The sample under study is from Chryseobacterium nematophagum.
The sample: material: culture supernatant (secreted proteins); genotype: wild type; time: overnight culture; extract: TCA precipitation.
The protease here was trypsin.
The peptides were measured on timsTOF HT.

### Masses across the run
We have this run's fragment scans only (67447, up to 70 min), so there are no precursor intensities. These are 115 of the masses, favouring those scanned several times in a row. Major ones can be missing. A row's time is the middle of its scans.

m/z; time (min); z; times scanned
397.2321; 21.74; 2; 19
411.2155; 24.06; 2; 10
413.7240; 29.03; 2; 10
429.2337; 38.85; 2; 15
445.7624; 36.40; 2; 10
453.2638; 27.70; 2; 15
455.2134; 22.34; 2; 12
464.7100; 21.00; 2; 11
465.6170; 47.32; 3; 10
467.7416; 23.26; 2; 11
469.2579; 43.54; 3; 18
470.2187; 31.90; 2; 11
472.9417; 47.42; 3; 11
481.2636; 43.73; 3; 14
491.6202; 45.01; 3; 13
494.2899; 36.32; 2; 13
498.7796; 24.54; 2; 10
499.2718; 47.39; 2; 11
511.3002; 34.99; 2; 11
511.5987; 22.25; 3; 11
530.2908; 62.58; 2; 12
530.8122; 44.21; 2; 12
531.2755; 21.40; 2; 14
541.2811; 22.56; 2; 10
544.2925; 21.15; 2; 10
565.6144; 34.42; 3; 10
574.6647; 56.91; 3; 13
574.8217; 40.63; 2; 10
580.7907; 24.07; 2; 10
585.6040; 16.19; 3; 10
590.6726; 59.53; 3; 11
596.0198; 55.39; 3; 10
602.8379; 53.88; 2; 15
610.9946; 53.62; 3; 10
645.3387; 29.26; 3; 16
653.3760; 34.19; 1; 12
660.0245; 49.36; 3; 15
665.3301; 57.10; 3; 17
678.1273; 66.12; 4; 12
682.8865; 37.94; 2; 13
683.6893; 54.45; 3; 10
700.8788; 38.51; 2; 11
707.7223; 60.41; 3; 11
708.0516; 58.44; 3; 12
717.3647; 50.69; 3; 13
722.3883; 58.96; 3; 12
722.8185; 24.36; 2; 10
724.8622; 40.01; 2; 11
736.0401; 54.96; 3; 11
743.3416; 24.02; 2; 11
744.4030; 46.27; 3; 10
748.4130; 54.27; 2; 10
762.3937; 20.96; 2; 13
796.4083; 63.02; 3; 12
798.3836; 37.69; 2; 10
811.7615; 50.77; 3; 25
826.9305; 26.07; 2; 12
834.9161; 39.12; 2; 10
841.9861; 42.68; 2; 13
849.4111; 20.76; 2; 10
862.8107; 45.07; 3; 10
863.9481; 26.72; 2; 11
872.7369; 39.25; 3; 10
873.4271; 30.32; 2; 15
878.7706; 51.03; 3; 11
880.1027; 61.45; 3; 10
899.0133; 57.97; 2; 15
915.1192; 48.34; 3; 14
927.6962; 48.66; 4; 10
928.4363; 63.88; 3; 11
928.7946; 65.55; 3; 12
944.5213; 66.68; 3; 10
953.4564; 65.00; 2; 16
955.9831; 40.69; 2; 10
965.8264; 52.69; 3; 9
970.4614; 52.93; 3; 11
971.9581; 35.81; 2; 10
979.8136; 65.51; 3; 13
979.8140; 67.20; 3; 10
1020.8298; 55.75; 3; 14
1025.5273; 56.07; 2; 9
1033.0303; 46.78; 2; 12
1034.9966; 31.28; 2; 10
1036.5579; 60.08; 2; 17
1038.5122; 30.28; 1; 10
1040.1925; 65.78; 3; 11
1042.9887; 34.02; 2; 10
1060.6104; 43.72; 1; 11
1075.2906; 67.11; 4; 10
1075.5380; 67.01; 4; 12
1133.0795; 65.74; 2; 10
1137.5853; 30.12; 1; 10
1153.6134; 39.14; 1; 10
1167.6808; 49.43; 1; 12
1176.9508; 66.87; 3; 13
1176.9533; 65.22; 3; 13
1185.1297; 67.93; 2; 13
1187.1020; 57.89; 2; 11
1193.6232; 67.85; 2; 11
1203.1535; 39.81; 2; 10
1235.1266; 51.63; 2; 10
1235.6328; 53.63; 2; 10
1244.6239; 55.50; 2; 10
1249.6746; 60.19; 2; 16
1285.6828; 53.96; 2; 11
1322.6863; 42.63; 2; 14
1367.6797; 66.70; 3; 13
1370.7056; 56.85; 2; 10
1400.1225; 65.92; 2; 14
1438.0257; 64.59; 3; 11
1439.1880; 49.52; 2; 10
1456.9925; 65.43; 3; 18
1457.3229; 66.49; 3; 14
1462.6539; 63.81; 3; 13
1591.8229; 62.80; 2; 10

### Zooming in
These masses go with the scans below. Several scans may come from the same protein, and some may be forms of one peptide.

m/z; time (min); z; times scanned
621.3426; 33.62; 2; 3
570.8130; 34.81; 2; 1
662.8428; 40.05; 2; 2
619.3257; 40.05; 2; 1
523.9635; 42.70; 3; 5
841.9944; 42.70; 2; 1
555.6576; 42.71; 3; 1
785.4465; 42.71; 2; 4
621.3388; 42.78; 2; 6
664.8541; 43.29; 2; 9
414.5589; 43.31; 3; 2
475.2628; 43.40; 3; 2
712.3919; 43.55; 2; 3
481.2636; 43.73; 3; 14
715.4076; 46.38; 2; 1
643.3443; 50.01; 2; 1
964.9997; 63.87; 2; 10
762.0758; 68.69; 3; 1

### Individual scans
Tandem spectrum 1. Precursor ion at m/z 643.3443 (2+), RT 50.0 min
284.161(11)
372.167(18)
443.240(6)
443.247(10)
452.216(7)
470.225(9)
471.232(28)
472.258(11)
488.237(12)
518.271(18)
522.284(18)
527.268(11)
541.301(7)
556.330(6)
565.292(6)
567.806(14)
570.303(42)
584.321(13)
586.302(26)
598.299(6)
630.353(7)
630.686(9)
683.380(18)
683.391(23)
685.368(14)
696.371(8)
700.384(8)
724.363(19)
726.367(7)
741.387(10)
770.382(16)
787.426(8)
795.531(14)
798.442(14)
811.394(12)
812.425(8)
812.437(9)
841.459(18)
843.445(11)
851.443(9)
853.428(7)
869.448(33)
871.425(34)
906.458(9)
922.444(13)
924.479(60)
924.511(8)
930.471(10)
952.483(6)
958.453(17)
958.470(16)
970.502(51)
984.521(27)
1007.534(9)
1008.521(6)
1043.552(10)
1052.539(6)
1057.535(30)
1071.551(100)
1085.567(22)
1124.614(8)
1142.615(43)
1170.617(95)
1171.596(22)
Ions assigned:
ion	m/z
b3-H2O	284.16
int(SHF)	372.17
b5-H2O	470.23
b5	488.24
b10-H2O(2+)	527.27
y5	586.30
y6	685.37
b7	700.38
b8	787.43
y7	798.44
b9-H2O	906.46
b9	924.48
y9	984.52
a10	1043.55
b10	1071.55
y10	1085.57
b11	1170.62
Top hit: LSTGELVSHFVP
Confidence: 0.99
Source protein: Uncharacterized protein (D1632_05035, A0A3M7LFH3)

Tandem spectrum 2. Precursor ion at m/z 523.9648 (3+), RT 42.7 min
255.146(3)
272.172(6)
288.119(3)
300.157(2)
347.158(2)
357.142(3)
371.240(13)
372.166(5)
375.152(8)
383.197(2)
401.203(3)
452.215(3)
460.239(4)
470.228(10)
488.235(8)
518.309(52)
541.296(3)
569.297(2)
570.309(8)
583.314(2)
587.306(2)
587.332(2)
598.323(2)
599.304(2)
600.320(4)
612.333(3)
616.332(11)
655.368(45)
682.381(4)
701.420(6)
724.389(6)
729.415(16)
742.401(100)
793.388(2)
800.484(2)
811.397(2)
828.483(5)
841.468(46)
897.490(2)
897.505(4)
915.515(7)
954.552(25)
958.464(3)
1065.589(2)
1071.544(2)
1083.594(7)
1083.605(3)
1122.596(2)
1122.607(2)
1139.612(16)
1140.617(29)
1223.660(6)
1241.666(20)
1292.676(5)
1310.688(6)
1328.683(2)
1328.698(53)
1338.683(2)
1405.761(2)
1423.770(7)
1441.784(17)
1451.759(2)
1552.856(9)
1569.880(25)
Ions assigned:
ion	m/z
y2-NH3	255.15
y2	272.17
int(TGE)	288.12
b6-NH3(2+)	300.16
y3	371.24
int(SHF)	372.17
int(STGE)	375.15
int(TGEL)	401.20
y4	518.31
b6-H2O	598.32
b6-NH3	599.30
b11(2+)	600.32
y11-H2O(2+)	612.33
b6	616.33
y5	655.37
a7	701.42
y6-H2O	724.39
b7	729.42
y6	742.40
a8	800.48
b8	828.48
y7	841.47
b9-H2O	897.51
b9	915.52
y8	954.55
y9-H2O	1065.59
y9	1083.59
y10-H2O	1122.61
y10	1140.62
y11-H2O	1223.66
y11	1241.67
y12-H2O	1310.69
y12	1328.70
y13-H2O	1423.77
y13	1441.78
parent	1569.88
Top hit: KLSTGELVSHFVPR
Confidence: 0.99
Source protein: Uncharacterized protein (D1632_05035, A0A3M7LFH3)

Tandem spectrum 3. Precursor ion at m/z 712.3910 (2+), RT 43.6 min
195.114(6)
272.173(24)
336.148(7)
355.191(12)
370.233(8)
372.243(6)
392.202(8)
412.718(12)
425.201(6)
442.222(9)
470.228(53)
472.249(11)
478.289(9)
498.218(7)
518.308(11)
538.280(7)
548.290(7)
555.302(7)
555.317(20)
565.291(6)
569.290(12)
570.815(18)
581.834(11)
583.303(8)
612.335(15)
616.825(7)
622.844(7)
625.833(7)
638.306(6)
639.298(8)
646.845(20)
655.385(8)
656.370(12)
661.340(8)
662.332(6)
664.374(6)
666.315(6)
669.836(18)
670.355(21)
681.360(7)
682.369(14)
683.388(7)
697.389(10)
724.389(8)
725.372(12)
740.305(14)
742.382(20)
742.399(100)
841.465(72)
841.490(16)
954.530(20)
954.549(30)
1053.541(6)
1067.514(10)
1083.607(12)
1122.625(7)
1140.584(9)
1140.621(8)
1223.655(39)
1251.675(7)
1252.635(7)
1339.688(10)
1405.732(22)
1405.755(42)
Compared with scan 2, the neutral mass is about 146.11 Da lighter. Shared peaks include that scan's y2, y4, y6, y7, y8, y9 and y10. Shifted by that mass: scan 2's b6 to 470.23 (b5 here), b7 to 583.30 (b6 here), b8 to 682.37 (b7 here).
Ions assigned:
ion	m/z
y2	272.17
y7-NH3(2+)	412.72
b5	470.23
y4	518.31
a6	555.32
b6-H2O	565.29
y10(2+)	570.82
b6	583.30
y11(2+)	612.34
y12-H2O(2+)	646.85
b7-H2O	664.37
b7	682.37
y6-H2O	724.39
y6-NH3	725.37
y6	742.40
y7	841.47
y8	954.55
b10	1053.54
y9	1083.61
y10-H2O	1122.63
y10	1140.62
y11	1223.66
Top hit: LST(-18.01)GELVSHFVPR
Confidence: 0.90
Source protein: Uncharacterized protein (D1632_05035, A0A3M7LFH3)

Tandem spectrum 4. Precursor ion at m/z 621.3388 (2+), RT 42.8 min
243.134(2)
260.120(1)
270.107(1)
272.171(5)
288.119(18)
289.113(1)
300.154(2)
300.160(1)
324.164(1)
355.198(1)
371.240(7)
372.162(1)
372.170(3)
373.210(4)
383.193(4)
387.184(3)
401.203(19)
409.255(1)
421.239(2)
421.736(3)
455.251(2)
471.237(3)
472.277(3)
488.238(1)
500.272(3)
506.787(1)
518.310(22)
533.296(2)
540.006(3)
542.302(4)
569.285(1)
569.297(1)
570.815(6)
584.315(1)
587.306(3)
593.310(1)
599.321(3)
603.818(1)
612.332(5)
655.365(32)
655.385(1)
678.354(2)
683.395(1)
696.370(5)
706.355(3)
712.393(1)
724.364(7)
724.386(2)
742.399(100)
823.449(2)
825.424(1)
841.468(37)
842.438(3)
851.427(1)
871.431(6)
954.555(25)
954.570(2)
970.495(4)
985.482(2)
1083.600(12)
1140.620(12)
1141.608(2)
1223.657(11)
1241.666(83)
Against scan 2, the neutral mass is about 328.21 Da lighter. Recurring here: scan 2's y3, y4, y5, y6, y7, y8, y9 and y10. Shifted by that mass: scan 2's b6 to 288.12 (b3 here), b7 to 401.20 (b4 here), b8 to 500.27 (b5 here), b9 to 587.31 (b6 here).
Ions assigned:
ion	m/z
int(EL)	243.13
b3-H2O	270.11
y2	272.17
b3	288.12
int(GEL)	300.15
y3	371.24
int(SHF)	372.17
a4	373.21
b4-H2O	383.19
b4	401.20
y7(2+)	421.24
int(VSHF)	471.24
a5	472.28
b5	500.27
y4	518.31
y9-H2O(2+)	533.30
y9(2+)	542.30
b6-H2O	569.30
y10(2+)	570.82
b6	587.31
parent-H2O(2+)	612.33
y5	655.37
a7	696.37
b7-H2O	706.36
b7	724.36
y6-H2O	724.39
y6	742.40
y7	841.47
b8	871.43
y8	954.56
b9	970.50
y9	1083.60
y10	1140.62
parent	1241.67
Top hit: TGELVSHFVPR
Confidence: 0.99
Source protein: Uncharacterized protein (D1632_05035, A0A3M7LFH3)

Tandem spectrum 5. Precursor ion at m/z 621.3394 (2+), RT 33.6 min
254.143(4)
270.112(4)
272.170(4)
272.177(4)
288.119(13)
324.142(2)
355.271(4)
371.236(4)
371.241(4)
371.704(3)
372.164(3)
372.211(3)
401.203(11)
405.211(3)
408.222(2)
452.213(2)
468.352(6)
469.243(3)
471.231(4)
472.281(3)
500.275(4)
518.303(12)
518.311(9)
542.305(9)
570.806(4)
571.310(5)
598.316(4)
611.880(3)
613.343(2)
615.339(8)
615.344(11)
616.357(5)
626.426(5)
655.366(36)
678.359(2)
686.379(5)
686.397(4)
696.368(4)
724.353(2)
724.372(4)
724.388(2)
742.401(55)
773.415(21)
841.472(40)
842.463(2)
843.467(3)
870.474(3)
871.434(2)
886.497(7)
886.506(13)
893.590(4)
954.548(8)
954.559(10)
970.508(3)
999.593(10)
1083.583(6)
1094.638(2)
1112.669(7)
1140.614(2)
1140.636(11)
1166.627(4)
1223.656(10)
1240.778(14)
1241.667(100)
The same precursor as scan 4, but 9 min earlier. The peaks in common include that scan's y5, y6, y7, y8, y9, y9(2+), y10 and y10(2+).
Ions assigned:
ion	m/z
b3-H2O	270.11
y2	272.17
b3	288.12
y3	371.24
y6(2+)	371.70
b4	401.20
b5	500.28
y4	518.31
y9(2+)	542.31
y10(2+)	570.81
y10(2+) 13C	571.31
y5	655.37
a7	696.37
b7	724.35
y6-H2O	724.39
y6	742.40
y7	841.47
b8	871.43
y8	954.55
b9	970.51
y9	1083.58
y10	1140.61
parent	1241.67
Top hit: TGELVSHFVPR
Confidence: 0.99
Source protein: Uncharacterized protein (D1632_05035, A0A3M7LFH3)

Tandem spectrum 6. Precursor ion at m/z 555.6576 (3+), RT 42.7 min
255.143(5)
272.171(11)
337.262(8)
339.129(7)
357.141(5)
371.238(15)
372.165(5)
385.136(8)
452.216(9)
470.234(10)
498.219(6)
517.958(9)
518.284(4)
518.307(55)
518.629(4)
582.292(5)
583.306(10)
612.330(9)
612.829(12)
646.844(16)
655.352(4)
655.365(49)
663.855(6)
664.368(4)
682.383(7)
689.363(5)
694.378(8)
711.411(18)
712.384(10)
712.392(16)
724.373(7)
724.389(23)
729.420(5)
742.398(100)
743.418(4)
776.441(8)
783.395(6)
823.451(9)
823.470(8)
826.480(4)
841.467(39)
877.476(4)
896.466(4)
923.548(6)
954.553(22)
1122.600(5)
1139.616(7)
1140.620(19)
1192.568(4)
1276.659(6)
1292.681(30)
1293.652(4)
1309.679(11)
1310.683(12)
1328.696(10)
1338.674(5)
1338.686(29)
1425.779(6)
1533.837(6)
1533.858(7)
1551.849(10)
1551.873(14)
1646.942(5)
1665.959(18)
Against scan 3, this peptide measures about 241.18 Da heavier. Recurring here: that scan's y2, y4, y6, y7, y8, y10 and y11(2+). Shifted by that mass: that scan's b5 to 711.41 (b7 here), b7 to 923.55 (b9 here).
Ions assigned:
ion	m/z
y2-NH3	255.14
y2	272.17
b3-H2O	337.26
int(ST(-18.01)GE)	357.14
y3	371.24
int(SHF)	372.17
y14(3+)	517.96
y4	518.31
y11(2+)	612.33
y11(2+) 13C	612.83
y12-H2O(2+)	646.84
y5	655.37
b7-NH3	694.38
b7	711.41
y13(2+)	712.39
y6-H2O	724.39
y6	742.40
y14(2+)	776.44
y7-H2O	823.45
y7	841.47
b9	923.55
y8	954.55
y10-H2O	1122.60
y10	1140.62
y12-H2O	1292.68
y12-NH3	1293.65
y12	1310.68
y14-H2O	1533.86
y14	1551.87
Top hit: IKLST(-18.01)GELVSHFVPR
Confidence: 0.65
Also possible: IKLSTGE(-18.01)LVSHFVPR - 0.20; none of these - 0.15
Source protein: Uncharacterized protein (D1632_05035, A0A3M7LFH3)

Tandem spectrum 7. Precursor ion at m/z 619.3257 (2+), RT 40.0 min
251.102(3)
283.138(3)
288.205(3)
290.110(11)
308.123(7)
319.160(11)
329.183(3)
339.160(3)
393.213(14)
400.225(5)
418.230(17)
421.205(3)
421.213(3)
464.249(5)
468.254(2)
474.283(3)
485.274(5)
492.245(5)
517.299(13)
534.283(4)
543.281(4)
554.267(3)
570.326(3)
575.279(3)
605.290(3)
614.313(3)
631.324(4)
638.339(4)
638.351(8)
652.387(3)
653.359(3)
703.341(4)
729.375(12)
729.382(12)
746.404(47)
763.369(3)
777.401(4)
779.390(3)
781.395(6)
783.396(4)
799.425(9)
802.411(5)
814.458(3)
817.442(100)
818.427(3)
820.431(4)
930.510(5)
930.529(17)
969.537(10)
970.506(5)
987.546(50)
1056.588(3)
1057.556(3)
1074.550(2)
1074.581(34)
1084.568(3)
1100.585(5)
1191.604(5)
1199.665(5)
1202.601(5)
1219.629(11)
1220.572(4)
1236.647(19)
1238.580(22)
Ions assigned:
ion	m/z
b2	251.10
b3-H2O	290.11
b3	308.12
y3	319.16
int(QTV)	329.18
a4	393.21
y4	418.23
b4	421.21
a5	464.25
y10-H2O(2+)	485.27
b5	492.25
y5	517.30
b7-H2O	703.34
y7-NH3	729.38
y7	746.40
y8-H2O	799.43
b8-H2O	802.41
y8	817.44
y9	930.53
y10-H2O	969.54
y10	987.55
y11-NH3	1057.56
y11	1074.58
Top hit: YSGLAQTVVDGK
Confidence: 0.99
Source protein: Uncharacterized protein (D1632_05035, A0A3M7LFH3)

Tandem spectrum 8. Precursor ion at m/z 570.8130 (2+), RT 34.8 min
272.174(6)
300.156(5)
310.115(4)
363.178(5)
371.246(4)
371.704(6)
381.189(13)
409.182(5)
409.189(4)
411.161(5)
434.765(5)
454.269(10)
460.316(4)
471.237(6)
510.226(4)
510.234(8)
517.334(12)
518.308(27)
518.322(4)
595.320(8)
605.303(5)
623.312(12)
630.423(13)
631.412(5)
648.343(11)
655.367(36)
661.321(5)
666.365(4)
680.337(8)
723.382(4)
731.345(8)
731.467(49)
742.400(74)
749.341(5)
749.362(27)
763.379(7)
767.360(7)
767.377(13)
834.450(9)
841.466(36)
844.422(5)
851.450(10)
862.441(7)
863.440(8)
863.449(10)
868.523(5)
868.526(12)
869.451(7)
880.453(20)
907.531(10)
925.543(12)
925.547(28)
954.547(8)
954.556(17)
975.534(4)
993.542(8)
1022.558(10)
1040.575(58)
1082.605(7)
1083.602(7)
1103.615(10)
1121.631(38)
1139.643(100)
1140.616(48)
Relative to scan 4, this peptide measures about 101.05 Da lighter. Recurring here: scan 4's y2, y3, y4, y5, y6, y7, y8 and y9. Moved by the same mass: scan 4's b4 to 300.16 (b3 here), b7 to 623.31 (b6 here), b9 to 869.45 (b8 here).
Ions assigned:
ion	m/z
y2	272.17
b3	300.16
y3	371.25
y6(2+)	371.70
int(VSHF)	471.24
y4	518.31
a6	595.32
b6-H2O	605.30
b6	623.31
y5	655.37
y6	742.40
y7	841.47
b8-H2O	851.45
b8	869.45
y8	954.56
y9	1083.60
parent	1140.62
Top hit: GELVSHFVPR
Confidence: 0.99
Source protein: Uncharacterized protein (D1632_05035, A0A3M7LFH3)

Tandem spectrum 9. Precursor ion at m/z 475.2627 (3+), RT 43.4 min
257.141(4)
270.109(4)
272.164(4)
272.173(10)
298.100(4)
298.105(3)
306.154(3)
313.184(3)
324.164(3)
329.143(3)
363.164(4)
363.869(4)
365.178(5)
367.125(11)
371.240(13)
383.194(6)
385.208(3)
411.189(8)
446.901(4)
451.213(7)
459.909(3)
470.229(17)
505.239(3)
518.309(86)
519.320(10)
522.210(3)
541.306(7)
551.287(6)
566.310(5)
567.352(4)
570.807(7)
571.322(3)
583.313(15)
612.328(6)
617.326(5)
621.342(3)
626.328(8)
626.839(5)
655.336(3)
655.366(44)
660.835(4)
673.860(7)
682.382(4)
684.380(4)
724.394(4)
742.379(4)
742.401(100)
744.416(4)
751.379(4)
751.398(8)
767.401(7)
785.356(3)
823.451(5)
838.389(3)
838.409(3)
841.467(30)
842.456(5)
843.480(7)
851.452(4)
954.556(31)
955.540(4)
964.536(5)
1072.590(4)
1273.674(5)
Same neutral mass as scan 3, in a different charge state and at about the same time. The peaks in common include that scan's b7, y2, y4, y6, y7, y8, y10(2+) and y11(2+).
Ions assigned:
ion	m/z
int(T(-18.01)GE)	270.11
y2	272.17
y3	371.24
int(T(-18.01)GEL)	383.19
b5	470.23
y4	518.31
y10(2+)	570.81
b6	583.31
y11(2+)	612.33
y5	655.37
b7	682.38
y6-H2O	724.39
y6	742.40
b8-H2O	751.40
y7-H2O	823.45
y7	841.47
y8	954.56
Top hit: LST(-18.01)GELVSHFVPR
Confidence: 0.70
Also possible: LS(-18.01)TGELVSHFVPR - 0.15; none of these - 0.15
Source protein: Uncharacterized protein (D1632_05035, A0A3M7LFH3)

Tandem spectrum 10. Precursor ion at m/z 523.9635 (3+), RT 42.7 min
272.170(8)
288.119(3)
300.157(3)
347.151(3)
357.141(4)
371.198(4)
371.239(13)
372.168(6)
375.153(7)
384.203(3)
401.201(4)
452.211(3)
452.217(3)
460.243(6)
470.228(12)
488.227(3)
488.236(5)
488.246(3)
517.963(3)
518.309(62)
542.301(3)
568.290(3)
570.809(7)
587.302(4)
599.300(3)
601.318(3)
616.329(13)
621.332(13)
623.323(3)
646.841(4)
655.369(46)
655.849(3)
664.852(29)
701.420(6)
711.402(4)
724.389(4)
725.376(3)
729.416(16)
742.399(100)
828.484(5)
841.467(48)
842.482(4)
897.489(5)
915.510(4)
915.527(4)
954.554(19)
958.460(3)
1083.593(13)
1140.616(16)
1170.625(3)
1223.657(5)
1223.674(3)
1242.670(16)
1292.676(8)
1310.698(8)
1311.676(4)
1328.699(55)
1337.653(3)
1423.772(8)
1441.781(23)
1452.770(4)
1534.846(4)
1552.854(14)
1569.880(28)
Same precursor as scan 2 and at about the same time. Recurring here: scan 2's y5, y6, y7, y8, y9, y10, y12 and y13.
Ions assigned:
ion	m/z
y2	272.17
int(TGE)	288.12
b6-NH3(2+)	300.16
y3	371.24
int(SHF)	372.17
int(STGE)	375.15
int(HFV)	384.20
int(TGEL)	401.20
parent-H2O(3+)	517.96
y4	518.31
y9(2+)	542.30
y10(2+)	570.81
b6-NH3	599.30
b6	616.33
y11(2+)	621.33
y5	655.37
y12-H2O(2+)	655.85
y12(2+)	664.85
a7	701.42
b7-H2O	711.40
y6-H2O	724.39
y6-NH3	725.38
b7	729.42
y6	742.40
b8	828.48
y7	841.47
b9	915.51
y8	954.55
y9	1083.59
y10	1140.62
y11-H2O	1223.66
y12-H2O	1310.70
y12-NH3	1311.68
y12	1328.70
y13-H2O	1423.77
y13	1441.78
parent	1569.88
Top hit: KLSTGELVSHFVPR
Confidence: 0.99
Source protein: Uncharacterized protein (D1632_05035, A0A3M7LFH3)

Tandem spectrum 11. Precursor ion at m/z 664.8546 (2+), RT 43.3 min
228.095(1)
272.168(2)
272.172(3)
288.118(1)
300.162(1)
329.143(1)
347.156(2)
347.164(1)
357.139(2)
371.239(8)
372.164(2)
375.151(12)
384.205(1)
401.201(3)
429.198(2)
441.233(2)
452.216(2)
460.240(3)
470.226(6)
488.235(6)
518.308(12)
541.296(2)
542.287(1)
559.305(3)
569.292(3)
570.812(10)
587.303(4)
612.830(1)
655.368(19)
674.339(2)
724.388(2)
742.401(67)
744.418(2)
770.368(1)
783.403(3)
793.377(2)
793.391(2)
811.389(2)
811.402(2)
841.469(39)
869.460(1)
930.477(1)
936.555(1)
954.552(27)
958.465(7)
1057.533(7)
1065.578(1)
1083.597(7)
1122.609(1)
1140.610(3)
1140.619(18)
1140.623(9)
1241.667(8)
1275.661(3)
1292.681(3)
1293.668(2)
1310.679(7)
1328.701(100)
Relative to scan 5, the neutral mass is about 87.03 Da heavier. The peaks in common include that scan's y4, y5, y6, y7, y8, y9, y10 and y10(2+). Moved by the same mass: that scan's b3 to 375.15 (b4 here), b4 to 488.24 (b5 here), b5 to 587.30 (b6 here), b7 to 811.39 (b8 here), b8 to 958.47 (b9 here).
Ions assigned:
ion	m/z
b3-H2O	228.10
y2	272.17
int(TGE)	288.12
a4	347.16
b4-H2O	357.14
y3	371.24
int(SHF)	372.16
b4	375.15
int(HFV)	384.21
int(TGEL)	401.20
a5	460.24
b5-H2O	470.23
b5	488.24
y4	518.31
b6-H2O	569.29
y10(2+)	570.81
b6	587.30
y5	655.37
b7	674.34
y6-H2O	724.39
y6	742.40
a8	783.40
b8	811.39
y7	841.47
y8	954.55
b9	958.47
b10	1057.53
y9-H2O	1065.58
y9	1083.60
y10-H2O	1122.61
y10	1140.62
y11	1241.67
parent	1328.70
Top hit: STGELVSHFVPR
Confidence: 0.99
Source protein: Uncharacterized protein (D1632_05035, A0A3M7LFH3)

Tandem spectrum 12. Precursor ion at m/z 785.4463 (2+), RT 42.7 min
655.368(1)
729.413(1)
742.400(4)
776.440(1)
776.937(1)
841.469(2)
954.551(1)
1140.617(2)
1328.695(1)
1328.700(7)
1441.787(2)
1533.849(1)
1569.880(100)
The same neutral mass as scan 2, in a different charge state and at about the same time. Shared peaks include that scan's b7, y5, y6, y7, y8, y10, y12 and y13.
Ions assigned:
ion	m/z
y5	655.37
b7	729.41
y6	742.40
parent-H2O(2+)	776.44
parent-H2O(2+) 13C	776.94
y7	841.47
y8	954.55
y10	1140.62
y12	1328.70
y13	1441.79
parent	1569.88
Top hit: KLSTGELVSHFVPR
Confidence: 0.90
Source protein: Uncharacterized protein (D1632_05035, A0A3M7LFH3)

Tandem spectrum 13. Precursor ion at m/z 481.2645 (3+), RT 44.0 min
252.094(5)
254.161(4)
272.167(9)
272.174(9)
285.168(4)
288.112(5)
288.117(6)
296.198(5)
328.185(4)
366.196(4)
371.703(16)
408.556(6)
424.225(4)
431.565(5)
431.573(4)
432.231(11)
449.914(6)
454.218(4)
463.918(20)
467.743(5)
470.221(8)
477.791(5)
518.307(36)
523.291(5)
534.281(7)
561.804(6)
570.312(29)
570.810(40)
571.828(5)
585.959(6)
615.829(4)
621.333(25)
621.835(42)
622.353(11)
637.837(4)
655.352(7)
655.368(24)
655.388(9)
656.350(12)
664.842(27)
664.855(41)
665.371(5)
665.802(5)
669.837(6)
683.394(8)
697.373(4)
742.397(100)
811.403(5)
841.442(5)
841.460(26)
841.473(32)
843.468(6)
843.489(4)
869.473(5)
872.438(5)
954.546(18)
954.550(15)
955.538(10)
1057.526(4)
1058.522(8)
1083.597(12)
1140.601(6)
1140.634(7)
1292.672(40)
Relative to scan 3, the neutral mass is about 18.00 Da heavier. The peaks in common include that scan's y2, y4, y6, y7, y8, y9, y10 and y10(2+). Moved by the same mass, divided by the ion's charge: scan 3's y11(2+) to 621.33.
Ions assigned:
ion	m/z
y2-H2O	254.16
y2	272.17
int(TGE)	288.12
y5(2+)	328.19
y6(2+)	371.70
b5-H2O	470.22
y4	518.31
y10-H2O(2+)	561.80
y10(2+)	570.81
y11(2+)	621.33
y5	655.37
y12-NH3(2+)	656.35
y12(2+)	664.86
y6	742.40
y7	841.47
y8	954.55
y9	1083.60
y10	1140.60
Top hit: LSTGELVSHFVPR
Confidence: 0.99
Source protein: Uncharacterized protein (D1632_05035, A0A3M7LFH3)

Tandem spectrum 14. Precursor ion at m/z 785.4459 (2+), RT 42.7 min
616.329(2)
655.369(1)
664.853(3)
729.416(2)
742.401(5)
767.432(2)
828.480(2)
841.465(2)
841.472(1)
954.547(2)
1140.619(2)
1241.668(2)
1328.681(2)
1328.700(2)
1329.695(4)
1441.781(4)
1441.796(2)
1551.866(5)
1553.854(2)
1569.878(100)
Same precursor as scan 12 and at about the same time. The peaks in common include that scan's b7, y5, y6, y7, y8, y10, y12 and y13.
Ions assigned:
ion	m/z
b6	616.33
y5	655.37
y12(2+)	664.85
b7	729.42
y6	742.40
b8	828.48
y7	841.47
y8	954.55
y10	1140.62
y11	1241.67
y12	1328.70
y13	1441.78
parent	1569.88
Top hit: KLSTGELVSHFVPR
Confidence: 0.99
Source protein: Uncharacterized protein (D1632_05035, A0A3M7LFH3)

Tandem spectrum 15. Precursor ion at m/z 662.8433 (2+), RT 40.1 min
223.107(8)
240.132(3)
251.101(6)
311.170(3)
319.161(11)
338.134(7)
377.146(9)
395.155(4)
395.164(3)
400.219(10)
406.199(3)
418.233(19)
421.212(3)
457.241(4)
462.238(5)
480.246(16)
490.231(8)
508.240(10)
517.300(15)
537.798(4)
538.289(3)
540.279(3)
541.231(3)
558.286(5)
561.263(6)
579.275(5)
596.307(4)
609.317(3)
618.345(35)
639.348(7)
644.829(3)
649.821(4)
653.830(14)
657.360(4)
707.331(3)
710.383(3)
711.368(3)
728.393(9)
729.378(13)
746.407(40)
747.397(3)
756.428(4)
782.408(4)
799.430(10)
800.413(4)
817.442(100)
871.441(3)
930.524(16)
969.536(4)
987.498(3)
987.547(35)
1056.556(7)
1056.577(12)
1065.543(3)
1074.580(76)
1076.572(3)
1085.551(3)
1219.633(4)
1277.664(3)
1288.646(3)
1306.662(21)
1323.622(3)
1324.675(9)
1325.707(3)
Against scan 7, the neutral mass is about 87.04 Da heavier. The peaks in common include that scan's y3, y4, y5, y7, y8, y9, y10 and y11. Moved by the same mass: scan 7's b2 to 338.13 (b3 here), b3 to 395.16 (b4 here), b4 to 508.24 (b5 here), b5 to 579.28 (b6 here).
Ions assigned:
ion	m/z
a2	223.11
b2	251.10
y3	319.16
b3	338.13
b4-H2O	377.15
b4	395.16
y4-H2O	400.22
y4	418.23
int(YSGL)	421.21
a5	480.25
b5-H2O	490.23
b5	508.24
y5	517.30
y11(2+)	537.80
b6-H2O	561.26
b6	579.28
y6	618.35
parent-H2O(2+)	653.83
b7	707.33
y7-H2O	728.39
y7-NH3	729.38
y7	746.41
y8-H2O	799.43
y8-NH3	800.41
y8	817.44
y9	930.52
y10-H2O	969.54
y10	987.55
y11-H2O	1056.58
y11	1074.58
y12-H2O	1219.63
parent	1324.68
Top hit: SYSGLAQTVVDGK
Confidence: 0.99
Source protein: Uncharacterized protein (D1632_05035, A0A3M7LFH3)

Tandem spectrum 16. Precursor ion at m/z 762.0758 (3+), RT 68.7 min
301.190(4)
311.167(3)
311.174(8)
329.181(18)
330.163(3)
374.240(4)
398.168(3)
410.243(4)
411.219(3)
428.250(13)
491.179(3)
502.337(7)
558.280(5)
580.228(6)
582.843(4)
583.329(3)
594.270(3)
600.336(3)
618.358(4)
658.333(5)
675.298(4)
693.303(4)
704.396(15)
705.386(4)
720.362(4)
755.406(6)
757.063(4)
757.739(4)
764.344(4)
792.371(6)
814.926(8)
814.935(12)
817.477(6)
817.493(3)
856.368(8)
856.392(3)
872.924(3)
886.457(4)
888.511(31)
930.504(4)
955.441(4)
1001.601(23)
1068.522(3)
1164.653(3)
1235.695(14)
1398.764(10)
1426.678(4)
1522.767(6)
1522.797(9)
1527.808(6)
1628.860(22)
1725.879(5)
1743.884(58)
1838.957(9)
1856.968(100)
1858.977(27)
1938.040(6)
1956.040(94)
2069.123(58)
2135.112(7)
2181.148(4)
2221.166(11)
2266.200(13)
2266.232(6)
Ions assigned:
ion	m/z
a3	301.19
b3-H2O	311.17
b3	329.18
y4	374.24
b4-H2O	410.24
b4-NH3	411.22
b4	428.25
y5	502.34
y11(2+)	582.84
y6-NH3	600.34
y12(2+)	618.36
y7	704.40
y14-H2O(2+)	755.41
y15(2+)	814.93
y8	817.48
b8	886.46
y9	888.51
y10	1001.60
y11	1164.65
y12	1235.70
y13	1398.76
y14	1527.81
y15	1628.86
y16-H2O	1725.88
y16	1743.88
y17-H2O	1838.96
y17	1856.97
y18-H2O	1938.04
y18	1956.04
y19	2069.12
Top hit: NTLVLDTEYAYIALSDKGVAK
Confidence: 0.99
Source protein: Uncharacterized protein (D1632_05035, A0A3M7LFH3)

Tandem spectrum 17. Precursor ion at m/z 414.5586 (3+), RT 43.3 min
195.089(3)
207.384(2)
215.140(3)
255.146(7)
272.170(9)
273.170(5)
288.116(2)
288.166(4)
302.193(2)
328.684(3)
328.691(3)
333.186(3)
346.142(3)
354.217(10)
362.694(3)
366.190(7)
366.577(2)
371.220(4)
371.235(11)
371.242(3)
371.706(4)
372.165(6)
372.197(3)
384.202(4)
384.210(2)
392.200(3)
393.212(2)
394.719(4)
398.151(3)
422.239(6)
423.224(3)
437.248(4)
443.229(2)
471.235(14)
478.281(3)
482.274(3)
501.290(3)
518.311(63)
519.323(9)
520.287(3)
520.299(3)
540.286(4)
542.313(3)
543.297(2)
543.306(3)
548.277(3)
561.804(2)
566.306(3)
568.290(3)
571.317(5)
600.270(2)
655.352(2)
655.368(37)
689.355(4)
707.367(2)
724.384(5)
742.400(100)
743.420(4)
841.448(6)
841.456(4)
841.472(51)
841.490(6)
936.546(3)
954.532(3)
The same neutral mass as scan 4, at another charge. The peaks in common include scan 4's b3, y2, y3, y4, y5, y6 and y7.
Ions assigned:
ion	m/z
y2-NH3	255.15
y2	272.17
b3	288.12
y3-NH3	354.22
y6-H2O(2+)	362.69
y3	371.24
y6(2+)	371.71
int(SHF)	372.17
int(HFV)	384.20
int(VSHF)	471.24
y4-NH3	501.29
y4	518.31
y10-H2O(2+)	561.80
y5	655.37
y6-H2O	724.38
y6	742.40
y7	841.47
y8-H2O	936.55
Top hit: TGELVSHFVPR
Confidence: 0.99
Source protein: Uncharacterized protein (D1632_05035, A0A3M7LFH3)

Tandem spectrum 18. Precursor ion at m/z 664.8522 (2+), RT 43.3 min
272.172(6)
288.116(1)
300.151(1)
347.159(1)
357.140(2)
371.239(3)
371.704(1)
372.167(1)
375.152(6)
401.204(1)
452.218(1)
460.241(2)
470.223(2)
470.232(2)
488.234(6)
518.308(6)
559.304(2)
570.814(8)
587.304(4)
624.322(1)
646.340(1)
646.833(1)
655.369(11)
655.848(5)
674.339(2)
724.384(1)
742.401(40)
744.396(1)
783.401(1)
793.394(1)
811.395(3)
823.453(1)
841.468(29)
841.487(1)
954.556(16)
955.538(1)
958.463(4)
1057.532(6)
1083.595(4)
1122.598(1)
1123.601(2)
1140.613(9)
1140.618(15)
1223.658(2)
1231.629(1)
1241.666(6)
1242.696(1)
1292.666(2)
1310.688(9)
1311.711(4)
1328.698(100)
The same precursor as scan 11 and at about the same time. Shared peaks include scan 11's y5, y6, y7, y8, y9, y10, y10(2+) and y11.
Ions assigned:
ion	m/z
y2	272.17
a4	347.16
b4-H2O	357.14
y3	371.24
y6(2+)	371.70
int(SHF)	372.17
b4	375.15
int(TGEL)	401.20
a5	460.24
b5-H2O	470.22
b5	488.23
y4	518.31
y10(2+)	570.81
b6	587.30
a7	646.34
y5	655.37
parent-H2O(2+)	655.85
b7	674.34
y6-H2O	724.38
y6	742.40
a8	783.40
b8	811.40
y7-H2O	823.45
y7	841.47
y8	954.56
b9	958.46
b10	1057.53
y9	1083.60
y10-H2O	1122.60
y10-NH3	1123.60
y10	1140.62
y11-H2O	1223.66
y11	1241.67
parent	1328.70
Top hit: STGELVSHFVPR
Confidence: 0.99
Source protein: Uncharacterized protein (D1632_05035, A0A3M7LFH3)

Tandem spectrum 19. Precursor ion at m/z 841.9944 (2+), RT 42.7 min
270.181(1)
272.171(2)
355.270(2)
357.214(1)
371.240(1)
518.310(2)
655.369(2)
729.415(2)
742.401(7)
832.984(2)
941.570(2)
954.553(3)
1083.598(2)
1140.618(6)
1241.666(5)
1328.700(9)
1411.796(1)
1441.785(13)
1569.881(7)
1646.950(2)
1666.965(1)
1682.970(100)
Relative to scan 12, the neutral mass is about 113.10 Da heavier. The peaks in common include that scan's y5, y6, y8, y10, y12 and y13.
Ions assigned:
ion	m/z
y2	272.17
b3	355.27
y3	371.24
y4	518.31
y5	655.37
b7	729.42
y6	742.40
parent-H2O(2+)	832.98
b9	941.57
y8	954.55
y9	1083.60
y10	1140.62
y11	1241.67
y12	1328.70
b13	1411.80
y13	1441.79
y14	1569.88
parent	1682.97
Top hit: IKLSTGELVSHFVPR
Confidence: 0.90
Source protein: Uncharacterized protein (D1632_05035, A0A3M7LFH3)

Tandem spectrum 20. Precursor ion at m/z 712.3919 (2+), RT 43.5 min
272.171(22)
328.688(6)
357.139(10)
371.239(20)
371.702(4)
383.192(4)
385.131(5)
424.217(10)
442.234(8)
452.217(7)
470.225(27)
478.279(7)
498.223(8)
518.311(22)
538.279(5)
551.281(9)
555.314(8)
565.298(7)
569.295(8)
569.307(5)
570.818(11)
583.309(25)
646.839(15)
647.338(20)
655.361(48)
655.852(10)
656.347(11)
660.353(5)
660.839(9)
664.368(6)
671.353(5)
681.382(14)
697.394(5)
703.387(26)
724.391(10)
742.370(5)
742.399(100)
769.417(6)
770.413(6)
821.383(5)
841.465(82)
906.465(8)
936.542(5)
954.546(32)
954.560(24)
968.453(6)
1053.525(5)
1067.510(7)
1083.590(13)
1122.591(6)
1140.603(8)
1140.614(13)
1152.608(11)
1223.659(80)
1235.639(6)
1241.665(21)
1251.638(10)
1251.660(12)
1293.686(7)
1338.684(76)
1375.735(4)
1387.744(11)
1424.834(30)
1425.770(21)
The same precursor as scan 3 and at about the same time. A modification may sit on another residue here, which would move the fragments between the two sites. Shared peaks include scan 3's y2, y4, y6, y7, y8, y9, y10 and y10(2+).
Ions assigned:
ion	m/z
y2	272.17
int(S(-18.01)TGE)	357.14
y3	371.24
y6(2+)	371.70
b5-H2O	452.22
b5	470.23
y4	518.31
a6	555.31
b6-H2O	565.30
y10(2+)	570.82
b6	583.31
y12-H2O(2+)	646.84
y12-NH3(2+)	647.34
y5	655.36
y12(2+)	655.85
b7-H2O	664.37
parent-H2O(2+)	703.39
y6-H2O	724.39
y6	742.40
b8	769.42
b8 13C	770.41
y7	841.47
b9	906.47
y8-H2O	936.54
y8	954.55
b10	1053.53
y9	1083.59
y10-H2O	1122.59
y10	1140.61
b11	1152.61
y11-H2O	1223.66
y11	1241.67
Top hit: LS(-18.01)TGELVSHFVPR
Confidence: 0.55
Also possible: LST(-18.01)GELVSHFVPR - 0.35
Source protein: Uncharacterized protein (D1632_05035, A0A3M7LFH3)

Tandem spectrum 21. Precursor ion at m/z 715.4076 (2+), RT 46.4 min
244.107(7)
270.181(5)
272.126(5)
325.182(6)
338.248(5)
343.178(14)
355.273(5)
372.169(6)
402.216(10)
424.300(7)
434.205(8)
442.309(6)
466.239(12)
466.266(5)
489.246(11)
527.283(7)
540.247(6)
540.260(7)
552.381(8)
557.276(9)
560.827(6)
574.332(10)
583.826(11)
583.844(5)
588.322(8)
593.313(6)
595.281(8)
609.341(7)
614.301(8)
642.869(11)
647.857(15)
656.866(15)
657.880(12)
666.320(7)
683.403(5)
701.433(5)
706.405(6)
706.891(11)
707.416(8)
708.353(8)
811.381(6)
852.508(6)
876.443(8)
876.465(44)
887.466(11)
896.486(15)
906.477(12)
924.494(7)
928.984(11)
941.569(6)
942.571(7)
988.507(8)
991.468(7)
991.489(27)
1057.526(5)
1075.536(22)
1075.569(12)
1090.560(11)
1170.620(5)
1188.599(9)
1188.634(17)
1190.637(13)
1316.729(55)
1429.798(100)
Relative to scan 19, this peptide measures about 253.17 Da lighter. The peaks in common include that scan's b3 and b9. Moved by the same mass: that scan's y11 to 988.51 (y9 here), y12 to 1075.54 (y10 here), y13 to 1188.63 (y11 here), y14 to 1316.73 (y12 here).
Ions assigned:
ion	m/z
b3-NH3	338.25
b3	355.27
int(SHF)	372.17
y3	402.22
b4	442.31
y4	489.25
b11-H2O(2+)	574.33
y5	588.32
b12-H2O(2+)	647.86
b12(2+)	656.87
parent-H2O(2+)	706.41
parent-NH3(2+)	706.89
y8	887.47
b9	941.57
b9 13C	942.57
y9	988.51
y10-H2O	1057.53
y10	1075.54
y11-H2O	1170.62
y11	1188.63
y12	1316.73
Top hit: IKLSTGELVSHFV
Confidence: 0.99
Source protein: Uncharacterized protein (D1632_05035, A0A3M7LFH3)

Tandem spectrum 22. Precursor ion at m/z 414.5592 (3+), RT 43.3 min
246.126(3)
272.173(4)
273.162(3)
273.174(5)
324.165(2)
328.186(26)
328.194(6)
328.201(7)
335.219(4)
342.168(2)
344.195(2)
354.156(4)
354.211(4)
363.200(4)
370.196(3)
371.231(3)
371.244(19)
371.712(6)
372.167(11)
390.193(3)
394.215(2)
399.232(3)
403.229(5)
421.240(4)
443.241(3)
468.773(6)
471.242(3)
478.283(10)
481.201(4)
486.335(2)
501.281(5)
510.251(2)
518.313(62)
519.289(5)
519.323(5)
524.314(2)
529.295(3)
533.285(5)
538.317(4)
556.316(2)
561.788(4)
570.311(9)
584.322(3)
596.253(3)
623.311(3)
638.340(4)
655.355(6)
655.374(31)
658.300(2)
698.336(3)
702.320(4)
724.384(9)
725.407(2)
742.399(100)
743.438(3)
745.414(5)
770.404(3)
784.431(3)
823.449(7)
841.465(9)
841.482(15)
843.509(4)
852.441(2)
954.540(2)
The same precursor as scan 17 and at about the same time. The peaks in common include that scan's y2, y3, y4, y5, y6 and y7.
Ions assigned:
ion	m/z
y2	272.17
y5(2+)	328.19
int(SHF-H2O)	354.16
y3-NH3	354.21
y3	371.24
int(SHF)	372.17
y7(2+)	421.24
y8-H2O(2+)	468.77
y4-NH3	501.28
y4	518.31
y5-NH3	638.34
y5	655.37
y6-H2O	724.38
y6	742.40
y7-H2O	823.45
y7	841.47
y8	954.54
Top hit: TGELVSHFVPR
Confidence: 0.99
Source protein: Uncharacterized protein (D1632_05035, A0A3M7LFH3)

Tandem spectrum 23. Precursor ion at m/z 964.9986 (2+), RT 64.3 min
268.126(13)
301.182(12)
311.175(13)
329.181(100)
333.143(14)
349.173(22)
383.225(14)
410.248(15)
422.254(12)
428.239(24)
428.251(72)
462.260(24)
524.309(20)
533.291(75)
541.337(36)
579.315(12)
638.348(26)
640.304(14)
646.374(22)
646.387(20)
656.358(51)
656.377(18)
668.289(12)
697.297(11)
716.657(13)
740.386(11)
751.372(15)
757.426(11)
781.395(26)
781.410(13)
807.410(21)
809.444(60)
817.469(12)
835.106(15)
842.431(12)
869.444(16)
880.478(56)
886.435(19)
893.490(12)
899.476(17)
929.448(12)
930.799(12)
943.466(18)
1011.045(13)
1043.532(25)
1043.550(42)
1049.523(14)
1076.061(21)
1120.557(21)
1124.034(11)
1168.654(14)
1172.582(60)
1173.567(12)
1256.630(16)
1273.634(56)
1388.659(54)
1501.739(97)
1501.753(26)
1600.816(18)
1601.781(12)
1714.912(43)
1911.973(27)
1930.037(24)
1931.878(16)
Relative to scan 16, this peptide measures about 355.22 Da lighter. Recurring here: scan 16's b3 and b4. Moved by the same mass: that scan's y7 to 349.17 (y3 here), y8 to 462.26 (y4 here), y9 to 533.29 (y5 here), y10 to 646.37 (y6 here), y11 to 809.44 (y7 here).
Ions assigned:
ion	m/z
a3	301.18
b3-H2O	311.18
b3	329.18
y3	349.17
b4	428.25
y4	462.26
b5-NH3	524.31
y5	533.29
b5	541.34
b6-H2O	638.35
y6	646.37
b6	656.36
b7-NH3	740.39
y13(2+)	751.37
y7	809.44
y8	880.48
b8	886.44
y16-NH3(2+)	899.48
y9	1043.55
b9	1049.52
b10	1120.56
y10	1172.58
y11	1273.63
y12	1388.66
y13	1501.74
y14	1600.82
Top hit: NTLVLDTEYAYIALSDK
Confidence: 0.99
Source protein: Uncharacterized protein (D1632_05035, A0A3M7LFH3)

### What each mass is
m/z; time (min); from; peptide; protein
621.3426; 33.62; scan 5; TGELVSHFVPR; Uncharacterized protein (A0A3M7LFH3)
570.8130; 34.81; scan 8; GELVSHFVPR; Uncharacterized protein (A0A3M7LFH3)
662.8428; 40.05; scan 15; SYSGLAQTVVDGK; Uncharacterized protein (A0A3M7LFH3)
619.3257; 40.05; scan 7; YSGLAQTVVDGK; Uncharacterized protein (A0A3M7LFH3)
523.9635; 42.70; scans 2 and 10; KLSTGELVSHFVPR; Uncharacterized protein (A0A3M7LFH3)
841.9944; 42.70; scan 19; IKLSTGELVSHFVPR; Uncharacterized protein (A0A3M7LFH3)
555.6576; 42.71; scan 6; IKLST(-18.01)GELVSHFVPR (site uncertain); Uncharacterized protein (A0A3M7LFH3)
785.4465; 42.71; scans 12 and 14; KLSTGELVSHFVPR; Uncharacterized protein (A0A3M7LFH3)
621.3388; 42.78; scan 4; TGELVSHFVPR; Uncharacterized protein (A0A3M7LFH3)
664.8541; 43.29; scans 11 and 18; STGELVSHFVPR; Uncharacterized protein (A0A3M7LFH3)
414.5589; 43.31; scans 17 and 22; TGELVSHFVPR; Uncharacterized protein (A0A3M7LFH3)
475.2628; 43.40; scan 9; LST(-18.01)GELVSHFVPR (site uncertain); Uncharacterized protein (A0A3M7LFH3)
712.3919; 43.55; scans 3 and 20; LST(-18.01)GELVSHFVPR; Uncharacterized protein (A0A3M7LFH3)
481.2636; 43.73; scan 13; LSTGELVSHFVPR; Uncharacterized protein (A0A3M7LFH3)
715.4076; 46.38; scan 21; IKLSTGELVSHFV; Uncharacterized protein (A0A3M7LFH3)
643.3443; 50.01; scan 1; LSTGELVSHFVP; Uncharacterized protein (A0A3M7LFH3)
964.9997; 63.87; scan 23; NTLVLDTEYAYIALSDK; Uncharacterized protein (A0A3M7LFH3)
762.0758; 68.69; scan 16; NTLVLDTEYAYIALSDKGVAK; Uncharacterized protein (A0A3M7LFH3)

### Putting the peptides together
- Scans 1, 2, 3, 4, 5, 6, 7, 8, 9, 10, 11, 12, 13, 14, 15, 16, 17, 18, 19, 20, 21, 22 and 23: 12 peptides of Uncharacterized protein (D1632_05035, A0A3M7LFH3). These scans cover residues 605-653 of its 733 residues.